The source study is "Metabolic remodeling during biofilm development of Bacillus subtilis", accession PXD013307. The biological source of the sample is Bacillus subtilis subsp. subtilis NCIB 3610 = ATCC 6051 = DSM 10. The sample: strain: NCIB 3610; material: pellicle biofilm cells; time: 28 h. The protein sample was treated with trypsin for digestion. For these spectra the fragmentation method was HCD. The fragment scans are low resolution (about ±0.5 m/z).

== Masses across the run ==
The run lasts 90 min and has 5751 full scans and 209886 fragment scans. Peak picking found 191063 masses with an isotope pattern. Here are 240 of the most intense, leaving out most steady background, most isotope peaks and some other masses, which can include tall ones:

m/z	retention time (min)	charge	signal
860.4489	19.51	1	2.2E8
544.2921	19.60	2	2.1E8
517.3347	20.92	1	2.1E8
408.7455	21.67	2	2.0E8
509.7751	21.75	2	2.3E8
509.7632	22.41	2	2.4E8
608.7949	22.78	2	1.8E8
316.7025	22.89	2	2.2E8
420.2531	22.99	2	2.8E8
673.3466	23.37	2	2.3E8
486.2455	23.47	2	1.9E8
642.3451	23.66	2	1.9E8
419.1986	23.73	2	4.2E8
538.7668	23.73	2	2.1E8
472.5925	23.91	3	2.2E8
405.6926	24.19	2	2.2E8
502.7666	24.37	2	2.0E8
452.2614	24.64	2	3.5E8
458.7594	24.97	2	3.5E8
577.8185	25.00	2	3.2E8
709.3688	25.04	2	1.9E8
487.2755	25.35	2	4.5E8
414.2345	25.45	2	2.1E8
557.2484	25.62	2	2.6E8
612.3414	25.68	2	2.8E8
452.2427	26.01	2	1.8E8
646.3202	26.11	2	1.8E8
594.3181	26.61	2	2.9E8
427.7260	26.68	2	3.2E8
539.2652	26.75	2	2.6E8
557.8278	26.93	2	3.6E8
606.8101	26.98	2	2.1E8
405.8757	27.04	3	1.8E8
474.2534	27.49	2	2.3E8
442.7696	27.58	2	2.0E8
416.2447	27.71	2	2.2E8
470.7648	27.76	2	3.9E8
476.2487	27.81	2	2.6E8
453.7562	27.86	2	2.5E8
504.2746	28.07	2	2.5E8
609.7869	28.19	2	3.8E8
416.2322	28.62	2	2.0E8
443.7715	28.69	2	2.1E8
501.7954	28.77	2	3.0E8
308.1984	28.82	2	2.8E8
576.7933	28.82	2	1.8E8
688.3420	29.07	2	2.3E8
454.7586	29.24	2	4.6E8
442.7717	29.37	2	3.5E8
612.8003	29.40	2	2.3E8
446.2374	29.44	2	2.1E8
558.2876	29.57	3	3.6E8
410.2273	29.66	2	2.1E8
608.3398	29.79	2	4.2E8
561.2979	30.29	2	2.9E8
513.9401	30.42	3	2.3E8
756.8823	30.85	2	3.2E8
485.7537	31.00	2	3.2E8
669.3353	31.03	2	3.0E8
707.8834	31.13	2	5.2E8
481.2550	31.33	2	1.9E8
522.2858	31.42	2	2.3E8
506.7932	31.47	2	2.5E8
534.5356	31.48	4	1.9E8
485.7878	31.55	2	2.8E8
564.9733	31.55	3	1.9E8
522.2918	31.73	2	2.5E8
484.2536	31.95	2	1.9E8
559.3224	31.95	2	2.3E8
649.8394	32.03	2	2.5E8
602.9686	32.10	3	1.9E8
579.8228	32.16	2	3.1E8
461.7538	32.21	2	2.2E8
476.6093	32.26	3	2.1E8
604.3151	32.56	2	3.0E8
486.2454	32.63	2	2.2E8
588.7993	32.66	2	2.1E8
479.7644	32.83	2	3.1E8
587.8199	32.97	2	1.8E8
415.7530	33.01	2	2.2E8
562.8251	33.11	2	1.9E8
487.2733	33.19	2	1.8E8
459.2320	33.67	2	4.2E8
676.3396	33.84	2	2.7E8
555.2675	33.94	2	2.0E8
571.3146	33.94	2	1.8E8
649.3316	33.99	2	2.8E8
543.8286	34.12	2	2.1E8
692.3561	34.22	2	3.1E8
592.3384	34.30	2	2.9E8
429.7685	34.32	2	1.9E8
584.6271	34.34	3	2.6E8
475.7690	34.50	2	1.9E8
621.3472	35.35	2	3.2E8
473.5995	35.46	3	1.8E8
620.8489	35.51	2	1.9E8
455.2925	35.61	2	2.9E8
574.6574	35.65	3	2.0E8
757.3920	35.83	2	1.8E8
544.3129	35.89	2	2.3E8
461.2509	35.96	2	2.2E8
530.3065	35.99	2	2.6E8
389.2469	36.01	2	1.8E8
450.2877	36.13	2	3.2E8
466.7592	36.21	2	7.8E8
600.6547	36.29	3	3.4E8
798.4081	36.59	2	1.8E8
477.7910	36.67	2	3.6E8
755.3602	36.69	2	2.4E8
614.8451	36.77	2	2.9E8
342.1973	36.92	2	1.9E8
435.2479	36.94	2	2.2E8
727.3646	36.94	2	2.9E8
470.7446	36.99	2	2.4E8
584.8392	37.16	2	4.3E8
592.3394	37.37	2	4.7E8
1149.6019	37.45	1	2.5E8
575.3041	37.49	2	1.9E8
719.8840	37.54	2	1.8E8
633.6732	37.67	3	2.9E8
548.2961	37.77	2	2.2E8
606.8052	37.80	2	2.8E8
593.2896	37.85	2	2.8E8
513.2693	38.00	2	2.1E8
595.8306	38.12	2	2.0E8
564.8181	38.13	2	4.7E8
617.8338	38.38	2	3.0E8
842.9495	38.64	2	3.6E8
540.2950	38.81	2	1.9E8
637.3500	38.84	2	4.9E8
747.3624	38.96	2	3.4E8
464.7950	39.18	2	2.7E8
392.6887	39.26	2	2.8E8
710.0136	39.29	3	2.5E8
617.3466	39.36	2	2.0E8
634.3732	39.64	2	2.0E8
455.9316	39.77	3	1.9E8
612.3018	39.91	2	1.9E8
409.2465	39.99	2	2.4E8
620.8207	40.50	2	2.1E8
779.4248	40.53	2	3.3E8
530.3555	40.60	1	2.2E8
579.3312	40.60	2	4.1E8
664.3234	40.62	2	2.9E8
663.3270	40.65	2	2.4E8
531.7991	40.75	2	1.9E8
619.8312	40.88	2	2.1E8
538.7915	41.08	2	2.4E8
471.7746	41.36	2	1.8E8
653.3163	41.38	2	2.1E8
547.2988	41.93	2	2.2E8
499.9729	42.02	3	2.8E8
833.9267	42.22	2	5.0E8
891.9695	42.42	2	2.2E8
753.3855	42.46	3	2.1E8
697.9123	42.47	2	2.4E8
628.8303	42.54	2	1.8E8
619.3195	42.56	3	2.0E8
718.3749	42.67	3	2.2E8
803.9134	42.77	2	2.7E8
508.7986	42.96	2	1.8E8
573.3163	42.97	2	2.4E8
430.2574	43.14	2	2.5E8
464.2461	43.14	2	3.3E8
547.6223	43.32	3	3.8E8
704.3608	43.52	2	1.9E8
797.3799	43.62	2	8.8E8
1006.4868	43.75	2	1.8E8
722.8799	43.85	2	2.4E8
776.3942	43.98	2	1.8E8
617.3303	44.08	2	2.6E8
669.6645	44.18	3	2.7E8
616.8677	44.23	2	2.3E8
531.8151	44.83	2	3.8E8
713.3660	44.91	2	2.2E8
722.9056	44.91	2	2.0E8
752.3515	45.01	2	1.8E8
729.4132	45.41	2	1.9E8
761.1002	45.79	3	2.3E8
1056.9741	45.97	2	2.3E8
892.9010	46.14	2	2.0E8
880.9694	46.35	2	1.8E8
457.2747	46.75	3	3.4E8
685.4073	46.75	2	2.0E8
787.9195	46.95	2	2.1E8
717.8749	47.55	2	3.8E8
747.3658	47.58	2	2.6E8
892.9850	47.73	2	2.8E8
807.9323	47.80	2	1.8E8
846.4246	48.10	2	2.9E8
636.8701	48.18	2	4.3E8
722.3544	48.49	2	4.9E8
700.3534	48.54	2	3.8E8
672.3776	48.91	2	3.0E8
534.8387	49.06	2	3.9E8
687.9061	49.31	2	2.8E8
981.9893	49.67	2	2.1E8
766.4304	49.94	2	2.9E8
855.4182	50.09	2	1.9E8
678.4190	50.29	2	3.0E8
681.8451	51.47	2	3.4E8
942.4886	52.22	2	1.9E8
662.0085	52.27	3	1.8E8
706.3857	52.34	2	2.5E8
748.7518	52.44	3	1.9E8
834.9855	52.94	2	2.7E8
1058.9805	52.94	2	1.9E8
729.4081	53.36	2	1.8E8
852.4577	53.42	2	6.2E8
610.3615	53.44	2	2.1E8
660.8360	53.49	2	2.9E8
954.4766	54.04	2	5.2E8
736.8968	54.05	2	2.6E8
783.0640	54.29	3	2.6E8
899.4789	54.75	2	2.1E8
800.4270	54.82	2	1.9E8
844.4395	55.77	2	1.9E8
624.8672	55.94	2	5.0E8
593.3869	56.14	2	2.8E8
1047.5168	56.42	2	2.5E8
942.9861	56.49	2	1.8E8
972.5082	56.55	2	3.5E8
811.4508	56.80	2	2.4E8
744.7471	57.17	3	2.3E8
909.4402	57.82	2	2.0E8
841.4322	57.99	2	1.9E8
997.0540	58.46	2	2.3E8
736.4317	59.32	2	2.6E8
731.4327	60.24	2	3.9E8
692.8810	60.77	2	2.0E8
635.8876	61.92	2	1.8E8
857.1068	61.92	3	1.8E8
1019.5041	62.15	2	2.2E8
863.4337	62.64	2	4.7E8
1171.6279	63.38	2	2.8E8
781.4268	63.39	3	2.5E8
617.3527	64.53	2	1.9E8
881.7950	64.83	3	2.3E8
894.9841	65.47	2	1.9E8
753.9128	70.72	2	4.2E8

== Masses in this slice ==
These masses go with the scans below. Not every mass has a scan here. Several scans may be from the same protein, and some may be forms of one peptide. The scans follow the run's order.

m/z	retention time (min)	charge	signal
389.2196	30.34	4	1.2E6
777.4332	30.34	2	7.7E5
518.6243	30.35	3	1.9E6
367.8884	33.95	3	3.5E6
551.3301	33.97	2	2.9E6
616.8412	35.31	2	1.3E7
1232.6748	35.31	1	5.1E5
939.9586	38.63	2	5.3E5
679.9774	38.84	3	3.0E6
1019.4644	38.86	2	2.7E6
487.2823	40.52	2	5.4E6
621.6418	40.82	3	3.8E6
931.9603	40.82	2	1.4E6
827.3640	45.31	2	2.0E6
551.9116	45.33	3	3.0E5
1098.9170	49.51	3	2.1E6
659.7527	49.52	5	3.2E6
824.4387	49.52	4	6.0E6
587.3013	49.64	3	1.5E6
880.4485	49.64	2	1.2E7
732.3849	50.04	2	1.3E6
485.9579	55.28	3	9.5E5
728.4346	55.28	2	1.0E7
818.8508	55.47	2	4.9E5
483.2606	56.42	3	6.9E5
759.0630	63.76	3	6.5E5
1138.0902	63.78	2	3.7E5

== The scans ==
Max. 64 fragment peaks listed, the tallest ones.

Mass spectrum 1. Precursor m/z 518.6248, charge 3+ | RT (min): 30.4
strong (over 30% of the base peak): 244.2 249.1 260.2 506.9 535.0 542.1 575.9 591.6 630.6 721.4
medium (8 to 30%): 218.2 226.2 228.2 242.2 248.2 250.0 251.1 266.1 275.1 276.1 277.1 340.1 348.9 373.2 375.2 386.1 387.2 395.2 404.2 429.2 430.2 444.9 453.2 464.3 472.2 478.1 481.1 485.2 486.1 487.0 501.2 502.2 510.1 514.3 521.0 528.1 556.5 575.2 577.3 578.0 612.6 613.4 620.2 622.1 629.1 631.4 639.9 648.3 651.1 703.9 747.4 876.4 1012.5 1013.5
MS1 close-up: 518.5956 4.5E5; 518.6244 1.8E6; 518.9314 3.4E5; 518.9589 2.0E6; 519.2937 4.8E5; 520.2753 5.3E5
Peak labels: {"y_2": 260.2, "y_3": 373.2, "y_4": 472.2, "y_6": 747.4, "y_8": 1012.5, "y_8²⁺": 506.9, "y_11²⁺": 721.4, "b_6²⁺": 404.2, "b_9²⁺": 591.6, "y_2-H2O": 242.2, "b_3-H2O": 387.2, "a_2": 249.1, "b_8²⁺ or b_4": 542.1}
Candidates, best first:
1. LYQHHQFQVIIK	0.99

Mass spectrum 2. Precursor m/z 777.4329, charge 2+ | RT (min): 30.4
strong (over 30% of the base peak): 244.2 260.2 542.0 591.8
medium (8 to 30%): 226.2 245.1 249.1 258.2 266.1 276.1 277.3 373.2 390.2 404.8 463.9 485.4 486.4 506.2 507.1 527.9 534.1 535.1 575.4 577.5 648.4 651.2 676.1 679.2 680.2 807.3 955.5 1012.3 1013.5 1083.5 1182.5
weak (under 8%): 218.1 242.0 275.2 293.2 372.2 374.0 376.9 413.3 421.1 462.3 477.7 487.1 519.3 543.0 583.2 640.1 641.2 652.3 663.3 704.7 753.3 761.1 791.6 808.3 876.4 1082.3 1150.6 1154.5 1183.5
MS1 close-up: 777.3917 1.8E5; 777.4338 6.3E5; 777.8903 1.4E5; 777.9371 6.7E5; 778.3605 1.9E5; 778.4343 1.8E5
The same neutral mass as scan 1, at another charge and at about the same time. Shared peaks include scan 1's b_9²⁺, y_2, y_3, y_8 and y_8²⁺.
Peak labels: {"y_2": 260.2, "y_3": 373.2, "y_8": 1012.3, "y_8²⁺": 507.1, "y_9²⁺": 575.4, "b_4": 542.0, "b_5": 679.2, "b_6": 807.3, "b_8": 1082.3, "b_9²⁺": 591.8, "y_2-H2O": 242.0, "y_5-NH3": 583.2, "a_2": 249.1, "a_5": 651.2, "b_4 iso1": 543.0}
Candidates, best first:
1. LYQHHQFQVIIK	0.99

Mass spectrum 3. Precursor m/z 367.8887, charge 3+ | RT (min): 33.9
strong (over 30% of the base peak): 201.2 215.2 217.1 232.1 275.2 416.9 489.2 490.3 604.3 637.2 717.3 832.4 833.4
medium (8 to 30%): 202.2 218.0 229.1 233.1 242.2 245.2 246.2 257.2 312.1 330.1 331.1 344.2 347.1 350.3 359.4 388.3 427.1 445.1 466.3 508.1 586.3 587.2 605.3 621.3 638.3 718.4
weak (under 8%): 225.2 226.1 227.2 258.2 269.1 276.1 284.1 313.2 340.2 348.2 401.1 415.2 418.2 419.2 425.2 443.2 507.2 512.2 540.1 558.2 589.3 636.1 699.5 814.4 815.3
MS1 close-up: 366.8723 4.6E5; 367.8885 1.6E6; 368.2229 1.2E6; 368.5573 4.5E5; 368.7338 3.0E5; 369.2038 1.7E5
Peak labels: {"y_2": 275.2, "y_3": 388.3, "y_4": 489.2, "y_4²⁺": 245.2, "y_5": 604.3, "y_6": 717.3, "y_6²⁺": 359.4, "y_7": 832.4, "y_7²⁺": 416.9, "y_8²⁺": 466.3, "y_2-H2O": 257.2, "y_5-H2O": 586.3, "y_6-H2O²⁺": 350.3, "y_7-H2O": 814.4, "a_3": 242.2, "y_5 iso1": 605.3, "y_6 iso1": 718.4, "y_7 iso1": 833.4}
Candidates, best first:
1. GLVDIDTLKK	0.99

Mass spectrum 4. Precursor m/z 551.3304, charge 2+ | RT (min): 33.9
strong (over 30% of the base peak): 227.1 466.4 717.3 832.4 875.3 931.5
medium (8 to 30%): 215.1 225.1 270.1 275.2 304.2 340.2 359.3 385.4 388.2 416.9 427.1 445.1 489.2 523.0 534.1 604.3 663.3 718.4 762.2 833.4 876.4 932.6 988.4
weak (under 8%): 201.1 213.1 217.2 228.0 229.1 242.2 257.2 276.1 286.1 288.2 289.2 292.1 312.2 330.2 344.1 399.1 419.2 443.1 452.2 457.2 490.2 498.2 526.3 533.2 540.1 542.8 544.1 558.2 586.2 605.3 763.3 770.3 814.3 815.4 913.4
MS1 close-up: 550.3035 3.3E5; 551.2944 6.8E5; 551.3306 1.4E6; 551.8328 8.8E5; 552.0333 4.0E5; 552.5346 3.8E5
The same neutral mass as scan 3, at another charge and at about the same time. The peaks in common include scan 3's y_3, y_4, y_5, y_6, y_6²⁺, y_7, y_7²⁺ and y_8²⁺.
Peak labels: {"y_2": 275.2, "y_3": 388.2, "y_4": 489.2, "y_5": 604.3, "y_6": 717.3, "y_6²⁺": 359.3, "y_7": 832.4, "y_7²⁺": 416.9, "y_8": 931.5, "y_8²⁺": 466.4, "y_9²⁺": 523.0, "b_3": 270.1, "b_5": 498.2, "y_2-H2O": 257.2, "y_5-H2O": 586.2, "y_7-H2O": 814.3, "y_8-H2O": 913.4, "a_3": 242.2, "y_4 iso1": 490.2, "y_5 iso1": 605.3, "y_6 iso1": 718.4, "y_7 iso1": 833.4, "y_8 iso1": 932.6}
Candidates, best first:
1. GLVDIDTLKK	0.99

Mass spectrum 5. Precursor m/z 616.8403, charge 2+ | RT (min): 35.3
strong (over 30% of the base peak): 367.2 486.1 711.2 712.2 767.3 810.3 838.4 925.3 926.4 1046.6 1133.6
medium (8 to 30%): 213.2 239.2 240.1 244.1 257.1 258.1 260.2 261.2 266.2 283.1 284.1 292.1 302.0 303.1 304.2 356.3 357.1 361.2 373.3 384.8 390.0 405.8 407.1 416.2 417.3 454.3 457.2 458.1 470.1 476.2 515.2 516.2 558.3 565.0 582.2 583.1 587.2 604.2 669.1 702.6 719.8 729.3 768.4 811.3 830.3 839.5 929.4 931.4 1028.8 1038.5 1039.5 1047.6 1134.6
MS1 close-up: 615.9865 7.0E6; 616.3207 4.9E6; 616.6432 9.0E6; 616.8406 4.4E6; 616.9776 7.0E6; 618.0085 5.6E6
Peak labels: {"y_2": 260.2, "y_3": 373.3, "y_7": 830.3, "y_8": 931.4, "y_9": 1046.6, "y_10": 1133.6, "b_3": 302.0, "y_3-NH3 or y_6-H2O²⁺": 356.3, "y_4 or b_5-H2O": 486.1, "y_6 or b_7-H2O": 729.3, "y_9 iso1": 1047.6, "y_10 iso1": 1134.6}
Candidates, best first:
1. VSDTTNELLLK	0.99

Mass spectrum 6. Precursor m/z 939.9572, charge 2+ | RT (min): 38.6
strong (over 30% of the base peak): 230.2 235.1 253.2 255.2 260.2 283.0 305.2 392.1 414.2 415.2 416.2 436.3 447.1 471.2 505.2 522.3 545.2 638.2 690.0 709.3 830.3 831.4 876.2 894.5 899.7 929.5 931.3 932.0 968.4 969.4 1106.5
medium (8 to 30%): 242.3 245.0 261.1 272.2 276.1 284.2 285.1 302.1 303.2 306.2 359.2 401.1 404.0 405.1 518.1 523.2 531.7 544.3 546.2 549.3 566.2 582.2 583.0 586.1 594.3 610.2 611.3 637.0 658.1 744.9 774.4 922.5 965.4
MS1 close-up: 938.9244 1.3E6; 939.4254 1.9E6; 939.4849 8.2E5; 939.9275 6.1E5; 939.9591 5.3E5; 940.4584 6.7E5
Peak labels: {"y_2": 260.2, "y_3": 359.2, "y_4": 522.3, "y_8": 968.4, "y_13²⁺": 744.9, "y_15²⁺": 876.2, "b_2": 276.1, "b_4": 505.2, "b_7": 774.4, "y_2-H2O": 242.3, "b_5-H2O": 544.3, "b_5-NH3": 545.2, "b_6-NH3": 658.1, "precursor-H2O²⁺": 931.3, "b_5-NH3 iso1": 546.2}
Candidates, best first:
1. QM[Oxidation]DNGLVHPAYDYVLK	0.99

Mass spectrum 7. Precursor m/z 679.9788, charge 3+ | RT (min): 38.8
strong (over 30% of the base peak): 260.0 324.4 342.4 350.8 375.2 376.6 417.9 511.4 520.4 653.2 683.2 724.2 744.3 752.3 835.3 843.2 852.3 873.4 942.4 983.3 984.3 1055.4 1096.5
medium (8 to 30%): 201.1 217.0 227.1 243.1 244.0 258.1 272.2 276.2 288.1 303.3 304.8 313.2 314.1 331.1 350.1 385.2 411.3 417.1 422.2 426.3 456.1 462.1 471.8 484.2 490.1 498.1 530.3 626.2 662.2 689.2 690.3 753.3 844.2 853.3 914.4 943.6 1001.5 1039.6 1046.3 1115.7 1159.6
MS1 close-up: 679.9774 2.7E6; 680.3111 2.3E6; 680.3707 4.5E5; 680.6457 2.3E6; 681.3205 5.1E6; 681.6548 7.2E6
Peak labels: {"y_2": 276.2, "y_3": 375.2, "y_4": 490.1, "y_5": 653.2, "y_6": 724.2, "y_7": 852.3, "y_8": 983.3, "y_9": 1096.5, "b_4": 498.1, "b_5": 626.2, "b_6": 683.2, "b_6²⁺": 342.4, "b_7": 843.2, "b_7²⁺": 422.2, "b_8": 942.4, "b_8²⁺": 471.8, "b_9": 1055.4, "b_7 iso1": 844.2, "y_7 iso1": 853.3, "b_8 iso1": 943.6, "y_8 iso1": 984.3}
Candidates, best first:
1. HWSSQGC[Carbamidomethyl]VLMQAYDVEK	0.99

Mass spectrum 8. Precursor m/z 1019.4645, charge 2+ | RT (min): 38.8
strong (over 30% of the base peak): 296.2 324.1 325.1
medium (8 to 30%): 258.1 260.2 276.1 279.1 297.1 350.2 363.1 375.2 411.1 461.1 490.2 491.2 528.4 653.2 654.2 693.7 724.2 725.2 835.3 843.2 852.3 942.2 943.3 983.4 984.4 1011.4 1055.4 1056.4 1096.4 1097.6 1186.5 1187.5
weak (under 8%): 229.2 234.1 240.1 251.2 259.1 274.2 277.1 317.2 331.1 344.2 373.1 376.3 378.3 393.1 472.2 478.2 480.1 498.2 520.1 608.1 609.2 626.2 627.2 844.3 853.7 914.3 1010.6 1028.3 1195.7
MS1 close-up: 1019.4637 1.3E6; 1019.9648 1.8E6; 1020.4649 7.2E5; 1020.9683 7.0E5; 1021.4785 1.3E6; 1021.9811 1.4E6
Same neutral mass as scan 7, in a different charge state and at about the same time. The peaks in common include that scan's y_2, y_3, y_4, y_5, y_6, y_7, y_8 and y_9.
Peak labels: {"y_2": 276.1, "y_3": 375.2, "y_4": 490.2, "y_5": 653.2, "y_6": 724.2, "y_7": 852.3, "y_8": 983.4, "y_9": 1096.4, "y_10": 1195.7, "b_2": 324.1, "b_3": 411.1, "b_4": 498.2, "b_5": 626.2, "b_7": 843.2, "b_9": 1055.4, "b_9²⁺": 528.4, "b_10": 1186.5, "y_2-H2O": 258.1, "y_4-H2O": 472.2, "y_7-NH3": 835.3, "b_3-H2O": 393.1, "b_4-H2O": 480.1, "b_5-H2O": 608.1, "b_5-NH3": 609.2, "a_2": 296.2, "a_8": 914.3, "b_8 or y_16-H2O²⁺": 942.2, "precursor-H2O²⁺": 1010.6, "y_3 iso1": 376.3, "y_4 iso1": 491.2, "y_6 iso1": 725.2, "b_7 iso1": 844.3, "y_8 iso1": 984.4}
Candidates, best first:
1. HWSSQGC[Carbamidomethyl]VLMQAYDVEK	0.99

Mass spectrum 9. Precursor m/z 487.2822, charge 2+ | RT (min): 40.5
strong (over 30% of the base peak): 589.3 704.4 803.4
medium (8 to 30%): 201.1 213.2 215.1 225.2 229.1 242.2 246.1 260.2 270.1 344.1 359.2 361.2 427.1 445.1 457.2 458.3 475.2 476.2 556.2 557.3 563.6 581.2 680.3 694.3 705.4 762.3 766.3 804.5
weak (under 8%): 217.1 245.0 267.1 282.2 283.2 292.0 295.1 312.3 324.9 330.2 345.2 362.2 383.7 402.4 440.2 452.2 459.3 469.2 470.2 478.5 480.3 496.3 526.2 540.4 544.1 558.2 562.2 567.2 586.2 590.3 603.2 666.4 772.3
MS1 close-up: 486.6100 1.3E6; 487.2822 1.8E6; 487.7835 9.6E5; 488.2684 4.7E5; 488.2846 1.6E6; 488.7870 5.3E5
Compared with scan 3, this peptide measures about 128.09 Da lighter. Moved by the same mass, divided by the ion's charge: that scan's y_3 to 260.2 (y_2 here), y_4 to 361.2 (y_3 here), y_5 to 476.2 (y_4 here), y_6 to 589.3 (y_5 here), y_6²⁺ to 295.1 (y_5²⁺ here).
Peak labels: {"y_2": 260.2, "y_3": 361.2, "y_4": 476.2, "y_5": 589.3, "y_5²⁺": 295.1, "y_6": 704.4, "y_7": 803.4, "b_3": 270.1, "b_5-H2O": 480.3, "a_3 or y_2-H2O": 242.2, "y_5 iso1": 590.3, "y_6 iso1": 705.4, "y_7 iso1": 804.5}
Candidates, best first:
1. GLVDIDTLK	0.99

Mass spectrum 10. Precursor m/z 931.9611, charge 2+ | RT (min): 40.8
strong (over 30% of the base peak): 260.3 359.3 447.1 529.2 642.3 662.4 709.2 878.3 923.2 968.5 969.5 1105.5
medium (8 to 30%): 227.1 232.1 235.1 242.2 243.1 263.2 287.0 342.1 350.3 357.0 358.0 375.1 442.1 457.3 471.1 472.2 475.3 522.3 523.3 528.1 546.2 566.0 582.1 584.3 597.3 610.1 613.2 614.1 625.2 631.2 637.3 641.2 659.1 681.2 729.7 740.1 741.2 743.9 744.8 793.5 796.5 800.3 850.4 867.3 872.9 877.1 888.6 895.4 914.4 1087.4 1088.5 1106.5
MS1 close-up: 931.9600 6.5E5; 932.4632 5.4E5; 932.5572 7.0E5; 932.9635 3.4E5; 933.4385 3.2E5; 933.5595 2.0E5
Relative to scan 6, this peptide measures about 15.99 Da lighter. Recurring here: that scan's y_2, y_3, y_4 and y_8.
Peak labels: {"y_2": 260.3, "y_3": 359.3, "y_4": 522.3, "y_5": 637.3, "y_6": 800.3, "y_8": 968.5, "y_9": 1105.5, "b_3": 375.1, "b_5": 546.2, "b_8": 895.4, "y_2-H2O": 242.2, "b_3-H2O": 357.0, "b_4-H2O": 471.1, "b_4-NH3": 472.2, "b_5-NH3": 529.2, "b_6-H2O": 641.2, "b_6-NH3": 642.3, "a_2": 232.1, "a_6": 631.2, "precursor-H2O²⁺": 923.2, "y_4 iso1": 523.3, "y_8 iso1": 969.5, "y_9 iso1": 1106.5}
Candidates, best first:
1. QMDNGLVHPAYDYVLK	0.99

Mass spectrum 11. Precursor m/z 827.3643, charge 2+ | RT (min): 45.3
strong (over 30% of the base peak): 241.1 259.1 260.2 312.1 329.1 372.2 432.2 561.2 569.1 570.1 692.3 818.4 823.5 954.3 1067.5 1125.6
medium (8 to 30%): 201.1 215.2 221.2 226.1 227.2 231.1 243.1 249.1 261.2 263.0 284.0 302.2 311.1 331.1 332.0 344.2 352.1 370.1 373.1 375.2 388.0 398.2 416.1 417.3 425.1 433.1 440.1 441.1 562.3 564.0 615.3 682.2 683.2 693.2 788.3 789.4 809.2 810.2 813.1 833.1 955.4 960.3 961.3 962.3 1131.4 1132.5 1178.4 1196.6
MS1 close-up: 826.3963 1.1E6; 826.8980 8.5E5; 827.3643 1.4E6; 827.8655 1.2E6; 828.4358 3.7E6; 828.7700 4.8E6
Peak labels: {"y_2": 260.2, "y_3": 375.2, "y_4": 432.2, "y_5": 561.2, "y_6": 692.3, "y_7": 823.5, "y_8": 954.3, "y_9": 1067.5, "y_10": 1196.6, "b_3": 329.1, "b_3-H2O": 311.1, "b_3-NH3": 312.1, "b_4-H2O": 440.1, "b_4-NH3": 441.1, "b_5-H2O": 569.1, "b_5-NH3": 570.1, "b_6-H2O": 682.2, "b_6-NH3": 683.2, "precursor-H2O²⁺": 818.4, "y_4 iso1": 433.1, "y_5 iso1": 562.3, "y_6 iso1": 693.2, "y_8 iso1": 955.4}
Candidates, best first:
1. QAEEELMMMEGDLK	0.99

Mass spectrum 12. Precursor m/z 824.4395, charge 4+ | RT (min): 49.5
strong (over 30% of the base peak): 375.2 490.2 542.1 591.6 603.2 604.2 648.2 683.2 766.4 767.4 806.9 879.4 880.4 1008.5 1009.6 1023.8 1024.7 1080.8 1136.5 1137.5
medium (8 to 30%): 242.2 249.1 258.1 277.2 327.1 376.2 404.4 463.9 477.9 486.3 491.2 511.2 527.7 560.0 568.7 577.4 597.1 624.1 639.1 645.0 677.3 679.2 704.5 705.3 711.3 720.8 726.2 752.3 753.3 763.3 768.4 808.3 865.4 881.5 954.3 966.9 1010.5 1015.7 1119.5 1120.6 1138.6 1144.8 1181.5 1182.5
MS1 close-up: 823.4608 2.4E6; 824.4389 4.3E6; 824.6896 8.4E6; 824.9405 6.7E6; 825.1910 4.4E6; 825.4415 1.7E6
Peak labels: {"y_3": 375.2, "y_4": 490.2, "y_5": 603.2, "y_6": 766.4, "y_7": 879.4, "y_8": 1008.5, "y_9": 1136.5, "y_9²⁺": 568.7, "b_2": 277.2, "b_4": 542.1, "b_5": 679.2, "b_6²⁺": 404.4, "b_7": 954.3, "b_7²⁺": 477.9, "b_9": 1181.5, "b_10²⁺": 648.2, "b_11²⁺": 704.5, "b_16²⁺": 966.9, "b_17²⁺": 1023.8, "y_9-NH3": 1119.5, "a_2": 249.1, "y_3 iso1": 376.2, "y_4 iso1": 491.2, "y_6 iso1": 767.4, "y_8 iso1": 1009.6, "y_9-NH3 iso1": 1120.6, "b_9 iso1": 1182.5}
Candidates, best first:
1. LYQHHQFQVIIKPSPDNIQELYLDSLR	0.99

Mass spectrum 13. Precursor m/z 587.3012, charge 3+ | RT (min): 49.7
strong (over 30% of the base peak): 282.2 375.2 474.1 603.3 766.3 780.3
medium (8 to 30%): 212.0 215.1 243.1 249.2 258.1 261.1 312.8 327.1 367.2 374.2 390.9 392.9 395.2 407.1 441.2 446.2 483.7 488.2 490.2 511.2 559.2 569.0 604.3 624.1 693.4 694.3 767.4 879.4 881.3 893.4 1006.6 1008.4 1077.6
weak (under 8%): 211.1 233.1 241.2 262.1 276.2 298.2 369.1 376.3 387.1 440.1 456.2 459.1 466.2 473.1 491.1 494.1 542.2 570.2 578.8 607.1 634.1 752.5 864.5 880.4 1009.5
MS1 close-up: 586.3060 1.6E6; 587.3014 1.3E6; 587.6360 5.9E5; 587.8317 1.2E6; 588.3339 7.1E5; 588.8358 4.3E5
Relative to scan 12, this peptide measures about 1534.85 Da lighter. The peaks in common include that scan's y_3, y_4, y_5, y_6, y_7, y_8 and y_9²⁺.
Peak labels: {"y_3": 375.2, "y_4": 490.2, "y_5": 603.3, "y_6": 766.3, "y_7": 879.4, "y_7²⁺": 440.1, "y_8": 1008.4, "y_9²⁺": 569.0, "b_3": 282.2, "b_5": 511.2, "b_6": 624.1, "b_8": 881.3, "b_8²⁺": 441.2, "b_12²⁺": 693.4, "y_4-NH3": 473.1, "b_5-NH3": 494.1, "b_6-NH3": 607.1, "a_4": 369.1, "y_3 iso1": 376.3, "y_4 iso1": 491.1, "y_5 iso1": 604.3, "y_6 iso1": 767.4, "y_7 iso1": 880.4, "y_8 iso1": 1009.5}
Candidates, best first:
1. PSPDNIQELYLDSLR	0.99

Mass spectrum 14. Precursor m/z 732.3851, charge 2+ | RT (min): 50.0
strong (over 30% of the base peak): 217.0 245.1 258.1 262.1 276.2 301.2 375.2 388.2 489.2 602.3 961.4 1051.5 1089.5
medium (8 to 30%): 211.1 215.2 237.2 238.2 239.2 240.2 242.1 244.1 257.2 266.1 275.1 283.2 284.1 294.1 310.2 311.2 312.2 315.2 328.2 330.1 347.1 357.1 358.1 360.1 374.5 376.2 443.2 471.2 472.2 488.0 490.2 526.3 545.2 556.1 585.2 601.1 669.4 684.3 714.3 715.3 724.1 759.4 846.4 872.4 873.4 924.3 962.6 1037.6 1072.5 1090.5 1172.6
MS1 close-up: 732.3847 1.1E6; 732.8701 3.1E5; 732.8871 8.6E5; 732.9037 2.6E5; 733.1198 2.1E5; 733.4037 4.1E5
Peak labels: {"y_2": 275.1, "y_3": 388.2, "y_4": 489.2, "y_5": 602.3, "y_6": 715.3, "y_7": 846.4, "y_8": 961.4, "y_9": 1089.5, "y_9²⁺": 545.2, "b_2": 262.1, "b_3": 375.2, "y_2-H2O": 257.2, "y_9-NH3": 1072.5, "b_2-NH3": 245.1, "b_3-H2O": 357.1, "b_5-NH3": 601.1, "a_3": 347.1, "b_3 iso1": 376.2, "y_4 iso1": 490.2, "y_8 iso1": 962.6, "y_9 iso1": 1090.5}
Candidates, best first:
1. M[Oxidation]NIQDMILTLQK	0.99

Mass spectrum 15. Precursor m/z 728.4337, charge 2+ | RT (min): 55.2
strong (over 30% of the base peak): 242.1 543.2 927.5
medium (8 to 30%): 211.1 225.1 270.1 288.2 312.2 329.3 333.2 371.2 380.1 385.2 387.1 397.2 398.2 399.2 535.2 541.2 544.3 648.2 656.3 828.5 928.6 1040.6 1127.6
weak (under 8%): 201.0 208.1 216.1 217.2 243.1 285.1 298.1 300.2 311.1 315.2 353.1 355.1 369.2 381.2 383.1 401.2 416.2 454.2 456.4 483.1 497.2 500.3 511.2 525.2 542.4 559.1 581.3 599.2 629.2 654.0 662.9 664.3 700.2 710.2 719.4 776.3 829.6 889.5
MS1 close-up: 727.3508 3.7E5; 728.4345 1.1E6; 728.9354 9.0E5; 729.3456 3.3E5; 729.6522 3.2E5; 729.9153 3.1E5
Peak labels: {"y_2": 333.2, "y_4": 543.2, "y_5": 656.3, "y_7": 828.5, "y_8": 927.5, "y_9": 1040.6, "y_10": 1127.6, "b_2": 242.1, "b_3": 329.3, "b_4": 416.2, "y_2-H2O": 315.2, "y_4-H2O": 525.2, "b_2-NH3": 225.1, "b_3-H2O": 311.1, "b_3-NH3": 312.2, "b_4-H2O": 398.2, "b_5-H2O": 511.2, "precursor-H2O²⁺": 719.4, "y_4 iso1": 544.3, "y_7 iso1": 829.6, "y_8 iso1": 928.6}
Candidates, best first:
1. IQSSIVTAIPLWK	0.99

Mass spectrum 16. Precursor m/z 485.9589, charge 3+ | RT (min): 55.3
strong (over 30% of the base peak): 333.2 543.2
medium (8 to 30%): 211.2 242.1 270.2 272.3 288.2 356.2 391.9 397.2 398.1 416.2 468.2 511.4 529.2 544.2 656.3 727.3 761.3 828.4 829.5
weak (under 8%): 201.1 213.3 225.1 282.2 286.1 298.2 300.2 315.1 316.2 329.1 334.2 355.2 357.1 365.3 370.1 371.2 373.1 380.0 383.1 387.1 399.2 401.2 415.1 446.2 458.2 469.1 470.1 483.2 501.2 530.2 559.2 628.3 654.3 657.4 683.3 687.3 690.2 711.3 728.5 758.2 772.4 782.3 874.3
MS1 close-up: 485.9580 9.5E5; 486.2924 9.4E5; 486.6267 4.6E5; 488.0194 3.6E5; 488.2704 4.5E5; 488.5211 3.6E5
The same neutral mass as scan 15, at another charge and at about the same time. Shared peaks include that scan's b_2, b_3, b_4, y_2, y_4, y_5 and y_7.
Peak labels: {"y_2": 333.2, "y_3": 446.2, "y_4": 543.2, "y_4²⁺": 272.3, "y_5": 656.3, "y_6": 727.3, "y_7": 828.4, "b_2": 242.1, "b_3": 329.1, "b_4": 416.2, "b_5": 529.2, "b_6": 628.3, "b_4-H2O": 398.1, "b_7-H2O": 711.3, "b_7-H2O²⁺": 356.2, "b_8-H2O²⁺": 391.9, "b_5 iso1": 530.2, "y_4 iso1": 544.2, "y_5 iso1": 657.4, "y_6 iso1": 728.5, "y_7 iso1": 829.5}
Candidates, best first:
1. IQSSIVTAIPLWK	0.99

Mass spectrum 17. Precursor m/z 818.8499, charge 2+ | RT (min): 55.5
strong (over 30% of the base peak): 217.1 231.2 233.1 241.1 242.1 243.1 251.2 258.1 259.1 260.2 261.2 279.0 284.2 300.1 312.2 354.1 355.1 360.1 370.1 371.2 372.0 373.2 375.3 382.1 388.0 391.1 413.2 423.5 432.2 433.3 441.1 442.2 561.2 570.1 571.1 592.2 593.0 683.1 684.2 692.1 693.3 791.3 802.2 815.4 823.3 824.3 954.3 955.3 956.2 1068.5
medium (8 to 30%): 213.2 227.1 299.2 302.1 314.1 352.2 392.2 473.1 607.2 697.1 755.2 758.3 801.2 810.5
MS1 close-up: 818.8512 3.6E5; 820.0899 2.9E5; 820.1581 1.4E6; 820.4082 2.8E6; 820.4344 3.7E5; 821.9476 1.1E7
Compared with scan 11, this peptide measures about 17.03 Da lighter. The peaks in common include scan 11's y_3, y_4, y_5, y_6, y_7 and y_8. Moved by the same mass: scan 11's b_3 to 312.2.
Peak labels: {"y_3": 375.3, "y_4": 432.2, "y_5": 561.2, "y_6": 692.1, "y_7": 823.3, "y_8": 954.3, "b_3": 312.2, "b_4": 441.1, "b_5": 570.1, "b_6": 683.1, "a_3": 284.2, "y_7 iso1": 824.3}
Candidates, best first:
1. [Gln->pyro-Glu]-QAEEELMMMEGDLK	0.99

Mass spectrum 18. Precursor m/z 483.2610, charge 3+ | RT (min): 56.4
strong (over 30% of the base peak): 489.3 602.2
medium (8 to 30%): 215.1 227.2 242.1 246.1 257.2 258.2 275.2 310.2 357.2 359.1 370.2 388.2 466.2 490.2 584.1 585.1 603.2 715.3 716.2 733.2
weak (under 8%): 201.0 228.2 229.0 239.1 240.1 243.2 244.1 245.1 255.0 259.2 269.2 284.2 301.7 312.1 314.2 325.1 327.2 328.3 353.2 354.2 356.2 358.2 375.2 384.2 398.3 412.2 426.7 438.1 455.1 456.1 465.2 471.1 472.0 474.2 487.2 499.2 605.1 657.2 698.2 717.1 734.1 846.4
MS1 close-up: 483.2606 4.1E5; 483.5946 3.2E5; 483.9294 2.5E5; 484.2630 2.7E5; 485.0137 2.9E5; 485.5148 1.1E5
Compared with scan 14, this peptide measures about 15.99 Da lighter. Recurring here: scan 14's y_2, y_3, y_4 and y_6. Shifted by that mass: that scan's b_2 to 246.1, b_3 to 359.1.
Peak labels: {"y_2": 275.2, "y_3": 388.2, "y_4": 489.3, "y_6": 715.3, "b_2": 246.1, "b_3": 359.1, "b_4": 487.2, "b_6": 733.2, "b_7": 846.4, "y_2-H2O": 257.2, "y_2-NH3": 258.2, "y_3-H2O": 370.2, "b_2-NH3": 229.0, "b_5-H2O": 584.1, "y_4 iso1": 490.2, "b_6 iso1": 734.1}
Candidates, best first:
1. MNIQDMILTLQK	0.99

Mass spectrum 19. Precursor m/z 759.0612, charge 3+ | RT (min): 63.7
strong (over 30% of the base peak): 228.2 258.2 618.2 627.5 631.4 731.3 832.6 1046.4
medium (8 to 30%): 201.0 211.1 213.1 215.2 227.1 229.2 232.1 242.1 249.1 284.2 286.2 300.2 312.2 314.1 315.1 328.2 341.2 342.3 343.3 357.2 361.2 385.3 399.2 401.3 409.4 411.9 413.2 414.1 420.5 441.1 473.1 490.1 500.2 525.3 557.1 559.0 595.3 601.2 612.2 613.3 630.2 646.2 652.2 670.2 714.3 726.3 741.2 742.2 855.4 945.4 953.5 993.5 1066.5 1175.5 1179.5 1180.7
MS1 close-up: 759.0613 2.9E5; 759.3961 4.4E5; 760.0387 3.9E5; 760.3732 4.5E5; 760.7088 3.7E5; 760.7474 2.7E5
Peak labels: {"y_2": 232.1, "y_3": 361.2, "y_4": 490.1, "y_5": 618.2, "y_6": 731.3, "y_7": 832.6, "y_8": 945.4, "y_9": 1046.4, "y_10": 1175.5, "b_2": 228.2, "b_3": 357.2, "b_5": 557.1, "b_6": 670.2, "y_5-NH3": 601.2, "y_6-NH3": 714.3, "b_6-H2O": 652.2, "b_9-H2O": 953.5, "y_4-NH3 or y_8²⁺": 473.1}
Candidates, best first:
1. VQESLISTLEETLTIQEEGR	0.99

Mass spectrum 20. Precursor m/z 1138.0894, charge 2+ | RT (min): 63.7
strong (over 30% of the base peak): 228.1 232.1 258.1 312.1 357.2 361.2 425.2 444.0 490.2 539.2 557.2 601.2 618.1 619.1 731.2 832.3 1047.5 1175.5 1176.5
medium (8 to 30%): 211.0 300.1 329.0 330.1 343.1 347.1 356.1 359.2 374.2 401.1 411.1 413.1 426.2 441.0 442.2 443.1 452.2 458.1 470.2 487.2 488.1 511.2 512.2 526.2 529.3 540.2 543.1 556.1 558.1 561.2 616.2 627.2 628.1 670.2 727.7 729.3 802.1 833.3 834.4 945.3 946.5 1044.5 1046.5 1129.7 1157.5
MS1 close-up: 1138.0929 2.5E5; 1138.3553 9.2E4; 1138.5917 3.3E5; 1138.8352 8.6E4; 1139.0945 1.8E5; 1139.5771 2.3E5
Same neutral mass as scan 19, at another charge and at about the same time. Recurring here: that scan's y_3, y_4, y_5, y_6, y_7, y_8, y_9 and y_10.
Peak labels: {"y_2": 232.1, "y_3": 361.2, "y_4": 490.2, "y_5": 618.1, "y_6": 731.2, "y_7": 832.3, "y_8": 945.3, "y_9": 1046.5, "y_10": 1175.5, "b_2": 228.1, "b_3": 357.2, "b_4": 444.0, "b_5": 557.2, "b_6": 670.2, "y_3-H2O": 343.1, "y_10-H2O": 1157.5, "b_2-NH3": 211.0, "b_5-H2O": 539.2, "a_3": 329.0, "a_5": 529.3, "a_7": 729.3, "b_5 iso1": 558.1, "y_5 iso1": 619.1, "y_8 iso1": 946.5}
Candidates, best first:
1. VQESLISTLEETLTIQEEGR	0.99

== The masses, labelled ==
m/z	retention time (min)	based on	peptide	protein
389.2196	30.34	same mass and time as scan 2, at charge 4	LYQHHQFQVIIK	glyQ
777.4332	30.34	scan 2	LYQHHQFQVIIK	glyQ
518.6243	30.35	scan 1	LYQHHQFQVIIK	glyQ
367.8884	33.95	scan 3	GLVDIDTLKK	yaaN
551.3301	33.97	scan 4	GLVDIDTLKK	yaaN
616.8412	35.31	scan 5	VSDTTNELLLK	yaaN
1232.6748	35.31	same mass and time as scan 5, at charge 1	VSDTTNELLLK	yaaN
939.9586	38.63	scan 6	QM[Oxidation]DNGLVHPAYDYVLK	glyQ
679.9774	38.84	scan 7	HWSSQGC[Carbamidomethyl]VLMQAYDVEK	glyQ
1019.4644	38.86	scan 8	HWSSQGC[Carbamidomethyl]VLMQAYDVEK	glyQ
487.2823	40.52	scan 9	GLVDIDTLK	yaaN
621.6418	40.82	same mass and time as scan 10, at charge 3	QMDNGLVHPAYDYVLK	glyQ
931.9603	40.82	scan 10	QMDNGLVHPAYDYVLK	glyQ
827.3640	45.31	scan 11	QAEEELMMMEGDLK	yaaN
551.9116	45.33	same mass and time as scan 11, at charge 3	QAEEELMMMEGDLK	yaaN
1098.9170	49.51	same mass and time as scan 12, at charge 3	LYQHHQFQVIIKPSPDNIQELYLDSLR	glyQ
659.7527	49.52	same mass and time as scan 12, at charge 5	LYQHHQFQVIIKPSPDNIQELYLDSLR	glyQ
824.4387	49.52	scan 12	LYQHHQFQVIIKPSPDNIQELYLDSLR	glyQ
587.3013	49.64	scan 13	PSPDNIQELYLDSLR	glyQ
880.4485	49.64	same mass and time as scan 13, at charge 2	PSPDNIQELYLDSLR	glyQ
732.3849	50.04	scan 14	M[Oxidation]NIQDMILTLQK	glyQ
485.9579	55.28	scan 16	IQSSIVTAIPLWK	yaaN
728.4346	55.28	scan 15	IQSSIVTAIPLWK	yaaN
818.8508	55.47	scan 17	[Gln->pyro-Glu]-QAEEELMMMEGDLK	yaaN
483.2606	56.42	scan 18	MNIQDMILTLQK	glyQ
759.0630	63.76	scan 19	VQESLISTLEETLTIQEEGR	yaaN
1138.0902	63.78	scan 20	VQESLISTLEETLTIQEEGR	yaaN

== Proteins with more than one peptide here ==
- Scans 1, 2, 6, 7, 8, 10, 12, 13, 14 and 18: 6 peptides of Glycine--tRNA ligase alpha subunit (glyQ, P54380). These scans cover residues 1-29, 71-97 and 223-238 of its 295 residues.
- Scans 3, 4, 5, 9, 11, 15, 16, 17, 19 and 20: 6 peptides of Uncharacterized protein YaaN (yaaN, P37535). These scans cover residues 267-279, 301-311, 330-359 and 364-377 of its 386 residues.